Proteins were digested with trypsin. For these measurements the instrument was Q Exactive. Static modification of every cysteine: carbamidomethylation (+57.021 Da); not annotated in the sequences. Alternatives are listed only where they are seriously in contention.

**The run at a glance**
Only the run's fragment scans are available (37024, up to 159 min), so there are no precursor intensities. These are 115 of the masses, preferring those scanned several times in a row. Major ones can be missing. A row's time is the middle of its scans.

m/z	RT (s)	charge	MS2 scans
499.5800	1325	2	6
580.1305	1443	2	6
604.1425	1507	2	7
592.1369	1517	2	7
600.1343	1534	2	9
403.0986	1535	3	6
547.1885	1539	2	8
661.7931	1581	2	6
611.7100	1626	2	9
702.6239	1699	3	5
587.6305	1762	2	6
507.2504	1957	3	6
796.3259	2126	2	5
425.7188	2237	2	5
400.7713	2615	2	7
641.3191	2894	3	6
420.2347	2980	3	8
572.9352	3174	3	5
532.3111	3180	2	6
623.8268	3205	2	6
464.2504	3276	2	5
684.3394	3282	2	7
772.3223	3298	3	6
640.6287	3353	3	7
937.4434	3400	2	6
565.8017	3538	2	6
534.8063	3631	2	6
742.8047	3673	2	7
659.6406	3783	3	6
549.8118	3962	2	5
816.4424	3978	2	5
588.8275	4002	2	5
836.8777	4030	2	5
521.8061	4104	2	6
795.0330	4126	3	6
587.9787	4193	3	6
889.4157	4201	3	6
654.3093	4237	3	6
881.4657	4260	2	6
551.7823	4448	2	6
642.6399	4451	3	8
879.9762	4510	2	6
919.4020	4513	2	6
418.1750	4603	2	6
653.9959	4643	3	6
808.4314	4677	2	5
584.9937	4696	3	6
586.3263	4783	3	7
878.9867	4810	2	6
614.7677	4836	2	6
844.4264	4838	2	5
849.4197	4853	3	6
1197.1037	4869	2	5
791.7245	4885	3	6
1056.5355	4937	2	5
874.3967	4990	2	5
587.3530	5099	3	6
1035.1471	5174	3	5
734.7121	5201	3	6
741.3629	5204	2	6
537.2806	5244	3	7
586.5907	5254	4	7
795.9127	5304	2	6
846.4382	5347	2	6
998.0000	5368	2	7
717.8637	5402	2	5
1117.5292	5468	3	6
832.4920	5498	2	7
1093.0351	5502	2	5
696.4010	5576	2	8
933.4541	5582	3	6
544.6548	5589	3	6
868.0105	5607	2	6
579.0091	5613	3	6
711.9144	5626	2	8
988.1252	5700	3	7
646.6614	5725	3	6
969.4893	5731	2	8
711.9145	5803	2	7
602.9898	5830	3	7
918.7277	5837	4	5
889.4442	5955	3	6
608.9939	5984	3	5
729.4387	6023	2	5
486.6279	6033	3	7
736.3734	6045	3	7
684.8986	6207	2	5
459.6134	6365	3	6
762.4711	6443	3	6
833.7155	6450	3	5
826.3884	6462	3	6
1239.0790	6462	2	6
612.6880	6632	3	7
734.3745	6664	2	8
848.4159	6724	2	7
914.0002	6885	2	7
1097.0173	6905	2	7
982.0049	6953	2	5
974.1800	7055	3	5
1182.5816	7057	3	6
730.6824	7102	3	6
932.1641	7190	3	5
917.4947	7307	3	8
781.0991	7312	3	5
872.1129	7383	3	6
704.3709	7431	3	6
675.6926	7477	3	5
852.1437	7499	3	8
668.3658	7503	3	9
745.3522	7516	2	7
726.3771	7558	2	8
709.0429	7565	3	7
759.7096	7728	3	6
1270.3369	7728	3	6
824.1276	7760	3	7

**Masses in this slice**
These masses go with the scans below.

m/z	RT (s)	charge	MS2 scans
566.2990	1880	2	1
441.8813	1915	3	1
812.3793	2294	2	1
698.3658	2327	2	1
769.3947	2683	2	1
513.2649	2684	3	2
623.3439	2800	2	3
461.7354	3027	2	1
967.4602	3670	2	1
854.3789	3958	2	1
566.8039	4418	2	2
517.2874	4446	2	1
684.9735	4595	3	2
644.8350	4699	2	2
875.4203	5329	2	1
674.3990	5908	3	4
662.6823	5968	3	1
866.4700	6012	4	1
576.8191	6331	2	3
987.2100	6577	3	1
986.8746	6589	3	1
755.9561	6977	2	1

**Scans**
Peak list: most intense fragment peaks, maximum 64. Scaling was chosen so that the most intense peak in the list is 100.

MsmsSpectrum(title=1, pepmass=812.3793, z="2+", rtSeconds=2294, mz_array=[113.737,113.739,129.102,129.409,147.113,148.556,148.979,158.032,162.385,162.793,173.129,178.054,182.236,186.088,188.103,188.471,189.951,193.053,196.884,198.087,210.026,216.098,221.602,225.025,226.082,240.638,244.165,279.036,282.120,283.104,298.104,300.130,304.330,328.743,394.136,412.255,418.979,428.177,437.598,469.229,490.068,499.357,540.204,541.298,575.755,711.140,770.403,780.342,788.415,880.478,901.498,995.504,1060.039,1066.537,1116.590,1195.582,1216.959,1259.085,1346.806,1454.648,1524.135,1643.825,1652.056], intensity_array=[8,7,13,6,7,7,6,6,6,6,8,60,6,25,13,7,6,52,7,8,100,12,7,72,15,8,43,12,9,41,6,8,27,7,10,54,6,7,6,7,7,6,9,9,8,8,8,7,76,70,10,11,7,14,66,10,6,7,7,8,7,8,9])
Top hit: ENGQEADPEIEPAPK [0.99]
Identified fragments:
129.102	y1-H2O
147.113	y1
216.098	a2
226.082	b2-H2O
244.165	y2
283.104	b3-H2O
300.130	int. NGQ
412.255	y4
469.229	int. PEIE
540.204	b5-H2O
541.298	y5
880.478	y8
995.504	y9
1066.537	y10
1195.582	y11

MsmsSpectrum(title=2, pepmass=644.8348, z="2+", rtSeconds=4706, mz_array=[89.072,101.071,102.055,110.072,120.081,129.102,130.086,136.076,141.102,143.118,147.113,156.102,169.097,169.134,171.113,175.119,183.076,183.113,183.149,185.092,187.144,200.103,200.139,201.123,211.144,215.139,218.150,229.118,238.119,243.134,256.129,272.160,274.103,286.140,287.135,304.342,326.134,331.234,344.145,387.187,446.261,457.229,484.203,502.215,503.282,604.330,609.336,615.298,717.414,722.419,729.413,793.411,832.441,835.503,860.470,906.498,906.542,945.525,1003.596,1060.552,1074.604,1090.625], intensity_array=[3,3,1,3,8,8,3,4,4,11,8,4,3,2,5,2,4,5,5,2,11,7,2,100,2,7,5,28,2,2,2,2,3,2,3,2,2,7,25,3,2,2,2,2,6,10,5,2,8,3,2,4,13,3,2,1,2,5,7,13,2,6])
Top hit: DIDLDLTGDLAK [0.99]
Identified fragments:
129.102	y1-H2O
130.086	y1-NH3
147.113	y1
187.144	int. LT-CO
200.139	y2-H2O
201.123	a2
215.139	int. LT
218.150	y2
229.118	b2
272.160	int. LTG
274.103	int. TGD
286.140	int. GDL
326.134	b3-H2O
331.234	y3
344.145	b3
387.187	int. DLTG
446.261	y4
457.229	b4
503.282	y5
604.330	y6
717.414	y7
832.441	y8
945.525	y9
1060.552	y10

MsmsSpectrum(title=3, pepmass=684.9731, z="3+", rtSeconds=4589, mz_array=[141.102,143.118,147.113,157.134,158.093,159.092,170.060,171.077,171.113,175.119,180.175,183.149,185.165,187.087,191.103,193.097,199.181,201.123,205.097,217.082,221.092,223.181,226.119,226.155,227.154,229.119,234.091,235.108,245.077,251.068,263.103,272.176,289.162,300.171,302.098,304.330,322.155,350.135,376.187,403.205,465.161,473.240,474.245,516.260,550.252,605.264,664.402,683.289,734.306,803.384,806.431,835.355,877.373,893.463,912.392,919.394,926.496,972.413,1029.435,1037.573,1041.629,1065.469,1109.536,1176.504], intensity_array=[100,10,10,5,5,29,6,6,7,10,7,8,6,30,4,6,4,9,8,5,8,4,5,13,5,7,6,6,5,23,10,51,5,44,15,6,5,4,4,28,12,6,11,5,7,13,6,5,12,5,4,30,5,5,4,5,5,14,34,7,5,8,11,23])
Top hit: LWYGEDLFGHTESDNGGR [0.99]
Identified fragments:
158.093	y1-NH3
159.092	immonium W
175.119	y1
272.176	a2
289.162	y3
300.171	b2
302.098	int. GED
350.135	int. YGE
376.187	int. DLF
403.205	y4
465.161	int. YGED
605.264	y6
734.306	y7
835.355	y8
877.373	y16²⁺
972.413	y9
1029.435	y10
1176.504	y11

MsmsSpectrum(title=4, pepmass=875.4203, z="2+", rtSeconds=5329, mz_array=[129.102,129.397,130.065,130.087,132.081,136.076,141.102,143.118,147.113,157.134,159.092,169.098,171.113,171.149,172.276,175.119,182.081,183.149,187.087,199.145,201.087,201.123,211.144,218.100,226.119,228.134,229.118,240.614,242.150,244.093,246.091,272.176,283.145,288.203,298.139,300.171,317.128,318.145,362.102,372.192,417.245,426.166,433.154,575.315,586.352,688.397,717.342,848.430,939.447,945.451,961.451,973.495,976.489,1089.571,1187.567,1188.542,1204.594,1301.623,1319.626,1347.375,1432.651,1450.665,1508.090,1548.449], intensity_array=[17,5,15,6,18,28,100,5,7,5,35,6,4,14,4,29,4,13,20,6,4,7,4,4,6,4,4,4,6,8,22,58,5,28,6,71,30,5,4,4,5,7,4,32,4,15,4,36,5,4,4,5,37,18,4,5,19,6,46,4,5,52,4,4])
Top hit: IWMDDLQCIGTEIR [0.99]
Identified fragments:
143.118	int. IG-CO
159.092	immonium W
171.113	int. IG
175.119	y1
201.123	int. DL-CO
229.118	int. DL
242.150	int. LQ
272.176	a2
288.203	y2
300.171	b2
362.102	int. MDD
417.245	y3
433.154	int. WMD
575.315	y5
688.397	y6
848.430	y7
976.489	y8
1089.571	y9
1187.567	y10-NH3
1204.594	y10
1301.623	y11-H2O
1319.626	y11
1432.651	y12-H2O
1450.665	y12

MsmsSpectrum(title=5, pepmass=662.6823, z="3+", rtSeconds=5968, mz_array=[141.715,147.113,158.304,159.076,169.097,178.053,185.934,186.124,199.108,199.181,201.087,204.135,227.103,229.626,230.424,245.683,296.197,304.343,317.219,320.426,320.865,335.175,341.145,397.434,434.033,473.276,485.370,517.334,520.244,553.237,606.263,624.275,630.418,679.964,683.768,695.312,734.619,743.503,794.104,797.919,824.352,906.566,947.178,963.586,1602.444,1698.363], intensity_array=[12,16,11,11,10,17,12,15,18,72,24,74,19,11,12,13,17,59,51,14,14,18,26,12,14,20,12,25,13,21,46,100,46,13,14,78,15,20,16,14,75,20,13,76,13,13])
Top hit: DHGATAAAEAQGYLLSILGK [0.75]
Identified fragments:
147.113	y1
186.124	y2-H2O
201.087	int. AE
204.135	y2
317.219	y3
517.334	y5
553.237	b6
606.263	b7-H2O
624.275	b7
630.418	y6
695.312	b8
743.503	y7
824.352	b9
906.566	y8
963.586	y9

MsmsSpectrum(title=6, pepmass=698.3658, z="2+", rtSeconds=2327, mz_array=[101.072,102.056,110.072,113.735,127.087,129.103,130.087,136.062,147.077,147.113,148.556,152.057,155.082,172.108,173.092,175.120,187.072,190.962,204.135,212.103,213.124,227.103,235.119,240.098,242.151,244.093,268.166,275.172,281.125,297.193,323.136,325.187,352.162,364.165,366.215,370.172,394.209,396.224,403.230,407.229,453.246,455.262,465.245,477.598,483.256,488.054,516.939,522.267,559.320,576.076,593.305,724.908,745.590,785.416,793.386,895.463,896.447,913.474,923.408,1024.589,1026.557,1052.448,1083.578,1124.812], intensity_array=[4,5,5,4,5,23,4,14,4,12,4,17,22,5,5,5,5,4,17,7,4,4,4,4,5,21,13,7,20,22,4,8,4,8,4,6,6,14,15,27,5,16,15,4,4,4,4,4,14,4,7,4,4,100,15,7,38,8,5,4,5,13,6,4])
Top hit: ASGPGLQPEGVQAGK [0.99]
Identified fragments:
101.072	immonium Q
102.056	immonium E
127.087	int. GP-CO
129.103	y1-H2O
130.087	y1-NH3
147.113	y1
155.082	int. GP
187.072	int. EG
204.135	y2
212.103	int. GPG
227.103	int. PE
242.151	int. LQ
268.166	int. PGL
275.172	y3
325.187	int. GPGL
352.162	b5-H2O
370.172	b5
396.224	int. PGLQ
403.230	y4
455.262	a6
465.245	b6-H2O
483.256	b6
559.320	y6
593.305	b7-H2O
785.416	y8
895.463	y9-H2O
896.447	y9-NH3
913.474	y9
1026.557	y10
1083.578	y11

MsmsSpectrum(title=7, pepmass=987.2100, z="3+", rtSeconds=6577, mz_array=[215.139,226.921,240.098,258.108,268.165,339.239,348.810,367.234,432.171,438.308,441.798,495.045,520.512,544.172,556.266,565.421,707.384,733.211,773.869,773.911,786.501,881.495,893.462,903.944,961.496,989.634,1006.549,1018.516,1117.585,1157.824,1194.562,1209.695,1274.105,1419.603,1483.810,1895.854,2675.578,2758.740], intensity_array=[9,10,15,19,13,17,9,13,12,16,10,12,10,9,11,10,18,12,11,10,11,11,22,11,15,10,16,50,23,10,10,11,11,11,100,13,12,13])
Top hit: TLHNGALWIVEQIPGLVVGSDQTEILR with an M+1 precursor [0.90]
Identified fragments:
215.139	b2
240.098	int. EQ-H2O
258.108	int. EQ
268.165	int. IPG
367.234	int. PGLV
432.171	int. SDQT
707.384	b7
893.462	b8
961.496	y8
1006.549	b9
1018.516	y9
1117.585	y10
1483.810	y14

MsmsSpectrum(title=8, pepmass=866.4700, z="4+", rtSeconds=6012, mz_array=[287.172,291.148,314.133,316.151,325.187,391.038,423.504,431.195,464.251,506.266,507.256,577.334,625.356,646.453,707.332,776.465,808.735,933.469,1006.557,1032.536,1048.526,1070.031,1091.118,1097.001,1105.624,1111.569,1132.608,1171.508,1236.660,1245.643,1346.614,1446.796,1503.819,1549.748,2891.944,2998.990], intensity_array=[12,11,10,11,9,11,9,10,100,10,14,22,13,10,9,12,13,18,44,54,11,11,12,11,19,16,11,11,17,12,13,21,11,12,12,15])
Top hit: not identified

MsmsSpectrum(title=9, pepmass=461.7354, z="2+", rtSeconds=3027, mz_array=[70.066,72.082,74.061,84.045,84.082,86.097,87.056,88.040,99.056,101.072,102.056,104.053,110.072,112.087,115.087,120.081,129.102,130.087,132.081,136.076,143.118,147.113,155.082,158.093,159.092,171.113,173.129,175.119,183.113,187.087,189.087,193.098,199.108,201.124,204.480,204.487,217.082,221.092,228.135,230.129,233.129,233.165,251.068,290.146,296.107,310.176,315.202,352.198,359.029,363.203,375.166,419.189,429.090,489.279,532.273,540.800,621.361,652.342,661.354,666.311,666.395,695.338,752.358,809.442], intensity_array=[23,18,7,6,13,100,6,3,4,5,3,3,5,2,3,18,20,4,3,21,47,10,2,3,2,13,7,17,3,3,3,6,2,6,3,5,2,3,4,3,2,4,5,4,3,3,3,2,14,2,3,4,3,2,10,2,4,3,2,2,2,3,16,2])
Top hit: GLGYLEDR [0.99]
Identified fragments:
84.045	immonium E-H2O
86.097	immonium L/I
88.040	immonium D
102.056	immonium E
112.087	immonium R-NH3
136.076	immonium Y
143.118	a2
158.093	y1-NH3
171.113	b2
175.119	y1
193.098	int. GY-CO
221.092	int. GY
228.135	b3
290.146	y2
419.189	y3
532.273	y4
695.338	y5
752.358	y6

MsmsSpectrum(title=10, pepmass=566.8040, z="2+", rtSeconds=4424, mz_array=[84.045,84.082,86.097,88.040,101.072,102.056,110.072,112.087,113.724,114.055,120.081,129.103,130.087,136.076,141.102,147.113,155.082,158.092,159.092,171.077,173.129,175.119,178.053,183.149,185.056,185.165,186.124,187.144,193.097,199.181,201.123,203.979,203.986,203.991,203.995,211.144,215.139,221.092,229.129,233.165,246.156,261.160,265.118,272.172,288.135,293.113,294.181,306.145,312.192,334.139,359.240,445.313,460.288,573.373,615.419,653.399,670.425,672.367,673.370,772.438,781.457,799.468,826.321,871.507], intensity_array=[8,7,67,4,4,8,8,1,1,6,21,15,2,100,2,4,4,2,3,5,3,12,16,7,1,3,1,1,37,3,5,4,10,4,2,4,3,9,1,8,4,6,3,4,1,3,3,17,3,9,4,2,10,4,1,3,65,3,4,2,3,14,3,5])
Top hit: [Acetyl]-AGYEPLTLAR [0.99]
Identified fragments:
84.045	immonium E-H2O
86.097	immonium L/I
102.056	immonium E
112.087	immonium R-NH3
114.055	b1
136.076	immonium Y
158.092	y1-NH3
171.077	b2
175.119	y1
183.149	int. PL-CO
187.144	int. LT-CO
193.097	int. GY-CO
211.144	int. PL
215.139	int. LT
221.092	int. GY
229.129	y2-NH3
246.156	y2
265.118	int. YE-CO
293.113	int. YE
294.181	int. PLT-H2O
306.145	a3
312.192	int. PLT
334.139	b3
359.240	y3
460.288	y4
573.373	y5
653.399	y6-NH3
670.425	y6
781.457	y7-H2O
799.468	y7

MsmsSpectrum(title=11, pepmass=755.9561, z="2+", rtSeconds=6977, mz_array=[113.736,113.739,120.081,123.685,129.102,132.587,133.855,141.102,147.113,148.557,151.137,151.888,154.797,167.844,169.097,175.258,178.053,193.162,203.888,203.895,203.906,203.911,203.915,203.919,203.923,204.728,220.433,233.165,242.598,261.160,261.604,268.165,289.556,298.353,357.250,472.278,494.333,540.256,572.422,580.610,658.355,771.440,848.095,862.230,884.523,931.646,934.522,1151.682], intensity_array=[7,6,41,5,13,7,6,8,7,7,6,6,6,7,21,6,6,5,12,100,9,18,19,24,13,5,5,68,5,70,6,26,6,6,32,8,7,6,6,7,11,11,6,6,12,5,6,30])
Top hit: FLVPAVILWDPLK [0.99]
Identified fragments:
120.081	immonium F
129.102	y1-H2O
141.102	int. PA-CO
147.113	y1
169.097	int. PA
233.165	a2
261.160	b2
268.165	int. VPA
357.250	y3
472.278	y4
494.333	int. PAVIL
658.355	y5
771.440	y6
884.523	y7
1151.682	y10

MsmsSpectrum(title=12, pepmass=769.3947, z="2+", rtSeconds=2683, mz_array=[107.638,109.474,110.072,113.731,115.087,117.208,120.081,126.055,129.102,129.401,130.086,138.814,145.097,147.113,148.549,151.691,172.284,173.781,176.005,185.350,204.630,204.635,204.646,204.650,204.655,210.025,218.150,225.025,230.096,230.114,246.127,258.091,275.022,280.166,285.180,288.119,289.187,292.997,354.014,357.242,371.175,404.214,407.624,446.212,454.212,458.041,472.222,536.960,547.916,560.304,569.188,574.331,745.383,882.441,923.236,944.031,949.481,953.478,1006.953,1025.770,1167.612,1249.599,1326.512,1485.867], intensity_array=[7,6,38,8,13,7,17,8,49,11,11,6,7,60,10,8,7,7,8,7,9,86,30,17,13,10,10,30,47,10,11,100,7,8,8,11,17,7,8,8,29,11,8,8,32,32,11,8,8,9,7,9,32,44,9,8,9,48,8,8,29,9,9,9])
Top hit: PCLTIAHNAGVDAAK [0.99]
Identified fragments:
110.072	immonium H
129.102	y1-H2O
130.086	y1-NH3
147.113	y1
218.150	y2
230.096	a2
258.091	b2
289.187	y3
371.175	b3
404.214	y4
454.212	b4-H2O
472.222	b4
560.304	y6
745.383	y8
882.441	y9
953.478	y10
1167.612	y12
1249.599	b12

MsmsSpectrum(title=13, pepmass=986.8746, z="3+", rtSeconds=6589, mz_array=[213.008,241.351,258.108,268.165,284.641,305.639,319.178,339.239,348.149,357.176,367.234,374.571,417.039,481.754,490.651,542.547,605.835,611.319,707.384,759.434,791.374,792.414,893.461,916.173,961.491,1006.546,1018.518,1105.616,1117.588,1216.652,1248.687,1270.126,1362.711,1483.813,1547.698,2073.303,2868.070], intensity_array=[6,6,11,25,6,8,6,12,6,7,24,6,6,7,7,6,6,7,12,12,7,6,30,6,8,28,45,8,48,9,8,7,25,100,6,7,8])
Top hit: TLHNGALWIVEQIPGLVVGSDQTEILR [0.90]
Identified fragments:
258.108	int. EQ
268.165	int. IPG
357.176	int. VEQ
367.234	int. PGLV
707.384	b7
759.434	y6
893.461	b8
961.491	y8
1006.546	b9
1018.518	y9
1105.616	b10
1117.588	y10
1216.652	y11
1362.711	b12
1483.813	y14

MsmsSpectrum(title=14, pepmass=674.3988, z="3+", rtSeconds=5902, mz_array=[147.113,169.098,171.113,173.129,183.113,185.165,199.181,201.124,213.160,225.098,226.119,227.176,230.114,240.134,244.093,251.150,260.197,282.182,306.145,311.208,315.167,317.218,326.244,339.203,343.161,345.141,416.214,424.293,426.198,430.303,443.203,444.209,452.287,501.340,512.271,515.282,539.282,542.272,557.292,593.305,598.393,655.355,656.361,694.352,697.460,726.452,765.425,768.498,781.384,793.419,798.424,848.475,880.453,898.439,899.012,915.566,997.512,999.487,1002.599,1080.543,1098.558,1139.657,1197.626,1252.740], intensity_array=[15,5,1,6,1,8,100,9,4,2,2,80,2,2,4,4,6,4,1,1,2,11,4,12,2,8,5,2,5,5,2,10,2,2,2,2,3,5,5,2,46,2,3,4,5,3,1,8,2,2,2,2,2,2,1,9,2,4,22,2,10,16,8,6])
Top hit: ILVTGADVLHSFAVPALGIK [0.99]
Identified fragments:
147.113	y1
169.098	int. PA
171.113	int. AV
173.129	int. VT-CO
183.113	int. VT-H2O
185.165	int. LV-CO
199.181	a2
201.124	int. VT
213.160	int. LV
225.098	int. HS
227.176	b2
230.114	int. TGA
244.093	int. GAD
251.150	int. LH
260.197	y2
282.182	int. PAL
306.145	int. SFA
317.218	y3
326.244	b3
339.203	int. AVPA
343.161	int. GADV
345.141	int. TGAD
430.303	y4
443.203	int. HSFA
452.287	int. PALGI
501.340	y5
598.393	y6
697.460	y7
768.498	y8
848.475	y17²⁺
915.566	y9
1002.599	y10
1139.657	y11
1252.740	y12

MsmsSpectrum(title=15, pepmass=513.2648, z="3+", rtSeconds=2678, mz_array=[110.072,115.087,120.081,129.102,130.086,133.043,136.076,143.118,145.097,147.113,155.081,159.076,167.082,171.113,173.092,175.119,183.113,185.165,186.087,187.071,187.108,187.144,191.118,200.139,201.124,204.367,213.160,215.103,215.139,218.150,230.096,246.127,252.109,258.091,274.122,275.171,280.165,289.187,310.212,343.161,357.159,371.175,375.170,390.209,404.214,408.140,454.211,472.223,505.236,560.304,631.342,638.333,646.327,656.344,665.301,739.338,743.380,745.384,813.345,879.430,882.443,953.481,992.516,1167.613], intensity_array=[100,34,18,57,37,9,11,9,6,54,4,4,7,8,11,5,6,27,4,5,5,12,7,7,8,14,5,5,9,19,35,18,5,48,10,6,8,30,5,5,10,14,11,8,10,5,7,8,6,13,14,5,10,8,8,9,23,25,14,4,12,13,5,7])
Same neutral mass as scan 12, in a different charge state and at about the same time. Shared peaks include scan 12's y2, y3, y4, y6, y8, y9, y10 and y12.
Top hit: PCLTIAHNAGVDAAK [0.99]
Identified fragments:
110.072	immonium H
129.102	y1-H2O
130.086	y1-NH3
133.043	immonium C(cam)
145.097	y3²⁺
147.113	y1
159.076	int. DA-CO
186.087	int. NA
187.071	int. DA
187.108	int. VD-CO
187.144	int. LT-CO
200.139	y2-H2O
201.124	y2-NH3
215.103	int. VD
215.139	int. LT
218.150	y2
230.096	a2
246.127	int. CL-CO
252.109	int. HN
258.091	b2
274.122	int. CL
289.187	y3
343.161	int. AGVD
357.159	int. CLT-H2O
371.175	b3
375.170	int. CLT
404.214	y4
454.211	b4-H2O
472.223	b4
560.304	y6
631.342	y7
638.333	b6-H2O
656.344	b6
745.384	y8
882.443	y9
953.481	y10
1167.613	y12

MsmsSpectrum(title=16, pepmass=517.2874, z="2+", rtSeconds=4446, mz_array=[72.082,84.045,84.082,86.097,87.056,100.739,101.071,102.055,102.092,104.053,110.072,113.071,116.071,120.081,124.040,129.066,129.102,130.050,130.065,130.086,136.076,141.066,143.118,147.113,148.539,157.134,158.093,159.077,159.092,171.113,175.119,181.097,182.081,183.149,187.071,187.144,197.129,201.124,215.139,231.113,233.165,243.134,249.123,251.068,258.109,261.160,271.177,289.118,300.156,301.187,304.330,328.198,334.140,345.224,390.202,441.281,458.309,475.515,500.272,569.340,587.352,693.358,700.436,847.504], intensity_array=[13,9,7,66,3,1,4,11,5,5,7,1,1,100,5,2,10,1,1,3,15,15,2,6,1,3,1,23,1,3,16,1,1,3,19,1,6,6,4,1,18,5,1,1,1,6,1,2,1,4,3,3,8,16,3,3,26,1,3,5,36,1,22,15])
Top hit: GEFLEIGIR [0.99]
Identified fragments:
84.045	immonium E-H2O
86.097	immonium L/I
102.055	immonium E
120.081	immonium F
143.118	int. IG-CO
158.093	y1-NH3
159.077	a2
171.113	int. IG
175.119	y1
187.071	b2
215.139	int. LE-CO
233.165	int. FL-CO
243.134	int. LE
261.160	int. FL
271.177	y2-NH3
300.156	int. EIG
328.198	y3-NH3
334.140	b3
345.224	y3
390.202	int. EFL
441.281	y4-NH3
458.309	y4
569.340	y5-H2O
587.352	y5
700.436	y6
847.504	y7

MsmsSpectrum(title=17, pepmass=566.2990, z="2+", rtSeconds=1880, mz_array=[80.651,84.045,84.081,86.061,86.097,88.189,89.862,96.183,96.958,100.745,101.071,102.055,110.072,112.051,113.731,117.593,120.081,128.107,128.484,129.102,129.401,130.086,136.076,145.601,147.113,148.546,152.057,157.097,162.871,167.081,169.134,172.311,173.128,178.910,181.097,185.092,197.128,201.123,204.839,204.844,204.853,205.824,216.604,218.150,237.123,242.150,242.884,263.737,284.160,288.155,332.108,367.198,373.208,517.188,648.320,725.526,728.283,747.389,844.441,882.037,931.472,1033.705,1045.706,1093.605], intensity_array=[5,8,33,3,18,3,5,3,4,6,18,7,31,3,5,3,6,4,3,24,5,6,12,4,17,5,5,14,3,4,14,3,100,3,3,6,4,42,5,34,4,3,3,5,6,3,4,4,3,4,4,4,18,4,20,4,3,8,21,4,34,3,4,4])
Top hit: TVSPVSTSPEK [0.99]
Identified fragments:
84.045	immonium E-H2O
84.081	immonium K-NH3
102.055	immonium E
129.102	y1-H2O
130.086	y1-NH3
147.113	y1
157.097	int. SP-CO
167.081	int. SP-H2O
169.134	int. PV-CO
173.128	a2
185.092	int. SP
197.128	int. PV
201.123	b2
284.160	int. VSP
288.155	b3
367.198	b4-H2O
373.208	y3
648.320	y6
747.389	y7
844.441	y8
931.472	y9

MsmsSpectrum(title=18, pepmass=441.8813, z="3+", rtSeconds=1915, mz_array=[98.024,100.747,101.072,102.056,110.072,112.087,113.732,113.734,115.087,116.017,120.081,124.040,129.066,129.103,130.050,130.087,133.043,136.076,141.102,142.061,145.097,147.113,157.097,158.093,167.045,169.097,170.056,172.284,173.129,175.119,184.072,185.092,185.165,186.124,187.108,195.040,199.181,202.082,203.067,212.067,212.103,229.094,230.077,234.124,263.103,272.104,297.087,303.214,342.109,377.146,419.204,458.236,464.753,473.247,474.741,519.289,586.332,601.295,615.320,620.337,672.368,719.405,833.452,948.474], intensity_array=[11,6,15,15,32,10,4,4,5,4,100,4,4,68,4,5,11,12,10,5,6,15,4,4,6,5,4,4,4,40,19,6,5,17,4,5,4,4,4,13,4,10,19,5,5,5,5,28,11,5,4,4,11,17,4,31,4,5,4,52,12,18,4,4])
Top hit: NNFDNVTSEKR [0.99]
Identified fragments:
102.056	immonium E
112.087	immonium R-NH3
120.081	immonium F
158.093	y1-NH3
175.119	y1
202.082	int. DN-CO
212.067	b2-NH3
229.094	b2
230.077	int. DN
263.103	int. FD
303.214	y2
377.146	int. NFD
474.741	y8²⁺
519.289	y4
620.337	y5
719.405	y6
833.452	y7
948.474	y8

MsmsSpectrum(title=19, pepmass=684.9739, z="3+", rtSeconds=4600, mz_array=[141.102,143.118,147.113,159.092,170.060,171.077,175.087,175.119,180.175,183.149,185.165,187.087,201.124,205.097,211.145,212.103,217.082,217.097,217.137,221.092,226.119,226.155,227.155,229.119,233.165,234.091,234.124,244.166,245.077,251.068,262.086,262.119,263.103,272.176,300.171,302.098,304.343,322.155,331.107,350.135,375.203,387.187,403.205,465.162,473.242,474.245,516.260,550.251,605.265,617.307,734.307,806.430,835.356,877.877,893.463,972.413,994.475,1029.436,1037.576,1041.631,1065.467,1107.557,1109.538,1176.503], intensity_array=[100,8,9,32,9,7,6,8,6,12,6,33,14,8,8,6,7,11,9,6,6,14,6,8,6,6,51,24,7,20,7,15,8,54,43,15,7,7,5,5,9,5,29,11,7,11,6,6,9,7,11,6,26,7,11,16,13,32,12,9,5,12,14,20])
Same precursor as scan 3 and at about the same time. Recurring here: scan 3's y1, y4, y6, y7, y8, y9, y10 and y11.
Top hit: LWYGEDLFGHTESDNGGR [0.99]
Identified fragments:
159.092	immonium W
175.119	y1
272.176	a2
300.171	b2
302.098	int. GED
350.135	int. YGE
403.205	y4
465.162	int. YGED
605.265	y6
734.307	y7
835.356	y8
972.413	y9
1029.436	y10
1176.503	y11

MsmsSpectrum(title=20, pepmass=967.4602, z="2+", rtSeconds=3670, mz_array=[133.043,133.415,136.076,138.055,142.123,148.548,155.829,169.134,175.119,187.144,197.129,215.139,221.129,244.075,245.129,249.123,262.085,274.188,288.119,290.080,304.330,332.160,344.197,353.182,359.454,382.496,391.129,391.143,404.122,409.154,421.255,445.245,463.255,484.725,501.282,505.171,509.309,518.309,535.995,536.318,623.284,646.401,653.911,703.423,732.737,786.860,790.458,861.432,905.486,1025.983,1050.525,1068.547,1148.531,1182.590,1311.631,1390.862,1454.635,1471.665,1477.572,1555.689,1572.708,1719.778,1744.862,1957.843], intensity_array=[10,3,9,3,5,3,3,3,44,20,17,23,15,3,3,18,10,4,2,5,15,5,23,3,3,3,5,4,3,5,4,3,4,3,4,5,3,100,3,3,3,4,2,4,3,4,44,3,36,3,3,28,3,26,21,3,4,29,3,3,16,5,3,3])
Top hit: ITFTCENYDSGKPFVR [0.99]
Identified fragments:
133.043	immonium C(cam)
136.076	immonium Y
175.119	y1
187.144	a2
197.129	b2-H2O
215.139	b2
221.129	int. TF-CO
244.075	int. TC-H2O
245.129	int. PF
249.123	int. TF
262.085	int. TC
274.188	y2
290.080	int. CE
344.197	b3-H2O
391.129	int. TCE
391.143	int. FTC-H2O
404.122	int. CEN
409.154	int. FTC
421.255	y3
445.245	b4-H2O
463.255	b4
501.282	y4-NH3
505.171	int. TCEN
518.309	y4
623.284	b5
646.401	y5
703.423	y6
786.860	y13²⁺
790.458	y7
905.486	y8
1068.547	y9
1182.590	y10
1311.631	y11
1454.635	y12-NH3
1471.665	y12
1555.689	y13-NH3
1572.708	y13
1719.778	y14

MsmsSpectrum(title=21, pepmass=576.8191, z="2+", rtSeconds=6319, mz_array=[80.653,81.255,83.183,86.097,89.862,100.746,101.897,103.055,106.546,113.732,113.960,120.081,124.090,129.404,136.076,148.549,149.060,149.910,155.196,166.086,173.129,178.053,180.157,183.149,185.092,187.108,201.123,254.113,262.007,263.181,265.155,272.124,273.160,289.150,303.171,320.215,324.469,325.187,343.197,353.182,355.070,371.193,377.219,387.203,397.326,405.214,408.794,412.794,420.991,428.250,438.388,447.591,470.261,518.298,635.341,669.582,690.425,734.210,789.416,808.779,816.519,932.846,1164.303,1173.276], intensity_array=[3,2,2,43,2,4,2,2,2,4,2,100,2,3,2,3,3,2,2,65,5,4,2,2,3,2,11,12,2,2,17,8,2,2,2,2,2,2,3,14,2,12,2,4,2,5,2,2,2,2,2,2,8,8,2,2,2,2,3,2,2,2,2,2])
Top hit: LSLGFPSSVVF [0.98]
Identified fragments:
86.097	immonium L/I
120.081	immonium F
166.086	y1
173.129	a2
185.092	int. PS
187.108	int. SV
201.123	b2
254.113	int. PSS-H2O
265.155	y2
272.124	int. PSS
371.193	int. PSSV
405.214	int. SLGF
470.261	int. PSSVV
518.298	b5
635.341	y6
789.416	b8

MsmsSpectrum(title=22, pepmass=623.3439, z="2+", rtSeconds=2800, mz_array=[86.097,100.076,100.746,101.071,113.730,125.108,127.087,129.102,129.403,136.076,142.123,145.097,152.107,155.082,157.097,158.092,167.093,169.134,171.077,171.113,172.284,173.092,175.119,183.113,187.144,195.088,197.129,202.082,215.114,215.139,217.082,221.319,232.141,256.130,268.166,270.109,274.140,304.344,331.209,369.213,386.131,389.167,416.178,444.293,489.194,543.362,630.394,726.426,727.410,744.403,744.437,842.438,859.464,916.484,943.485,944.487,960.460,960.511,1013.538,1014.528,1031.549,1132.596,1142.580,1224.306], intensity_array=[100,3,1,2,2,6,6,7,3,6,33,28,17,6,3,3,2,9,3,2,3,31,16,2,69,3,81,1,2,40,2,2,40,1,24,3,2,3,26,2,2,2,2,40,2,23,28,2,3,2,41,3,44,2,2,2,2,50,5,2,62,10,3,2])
Top hit: no peptide assigned

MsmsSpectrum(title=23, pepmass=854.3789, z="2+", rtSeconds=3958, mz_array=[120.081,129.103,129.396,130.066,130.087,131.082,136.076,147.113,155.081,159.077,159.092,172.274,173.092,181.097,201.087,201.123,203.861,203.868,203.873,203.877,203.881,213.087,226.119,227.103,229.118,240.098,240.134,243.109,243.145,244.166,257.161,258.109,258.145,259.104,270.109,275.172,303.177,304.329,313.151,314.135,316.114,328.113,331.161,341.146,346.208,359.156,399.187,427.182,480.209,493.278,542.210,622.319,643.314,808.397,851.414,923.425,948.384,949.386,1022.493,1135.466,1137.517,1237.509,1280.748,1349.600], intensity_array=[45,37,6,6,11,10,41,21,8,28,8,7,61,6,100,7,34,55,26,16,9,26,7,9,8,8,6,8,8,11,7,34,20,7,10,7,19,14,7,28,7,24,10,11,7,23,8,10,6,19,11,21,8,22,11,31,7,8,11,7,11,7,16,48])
Top hit: AEGTPDDVDWEFAQK [0.99]
Identified fragments:
120.081	immonium F
129.103	y1-H2O
130.087	y1-NH3
131.082	int. GT-CO
147.113	y1
159.077	int. GT
159.092	immonium W
173.092	a2
201.087	b2
213.087	int. PD
240.098	b3-H2O
257.161	y2-H2O
258.109	b3
258.145	y2-NH3
275.172	y2
314.135	int. TPD
328.113	int. PDD
331.161	a4
341.146	b4-H2O
346.208	y3
359.156	b4
427.182	int. PDDV
493.278	y4
542.210	int. PDDVD
622.319	y5
808.397	y6
923.425	y7
1022.493	y8
1137.517	y9
1349.600	y11

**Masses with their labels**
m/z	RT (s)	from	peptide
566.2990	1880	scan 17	TVSPVSTSPEK
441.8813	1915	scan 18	NNFDNVTSEKR
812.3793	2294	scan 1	ENGQEADPEIEPAPK
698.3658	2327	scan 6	ASGPGLQPEGVQAGK
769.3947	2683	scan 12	PCLTIAHNAGVDAAK
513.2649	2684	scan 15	PCLTIAHNAGVDAAK
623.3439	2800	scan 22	no label
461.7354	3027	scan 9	GLGYLEDR
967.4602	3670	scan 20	ITFTCENYDSGKPFVR
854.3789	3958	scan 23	AEGTPDDVDWEFAQK
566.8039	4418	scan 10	[Acetyl]-AGYEPLTLAR
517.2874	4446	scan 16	GEFLEIGIR
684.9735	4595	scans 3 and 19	LWYGEDLFGHTESDNGGR
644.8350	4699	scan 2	DIDLDLTGDLAK
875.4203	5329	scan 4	IWMDDLQCIGTEIR
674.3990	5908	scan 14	ILVTGADVLHSFAVPALGIK
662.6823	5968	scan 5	DHGATAAAEAQGYLLSILGK (uncertain)
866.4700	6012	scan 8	no label
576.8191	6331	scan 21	LSLGFPSSVVF
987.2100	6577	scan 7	TLHNGALWIVEQIPGLVVGSDQTEILR with an M+1 precursor
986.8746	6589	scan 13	TLHNGALWIVEQIPGLVVGSDQTEILR
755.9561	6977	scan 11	FLVPAVILWDPLK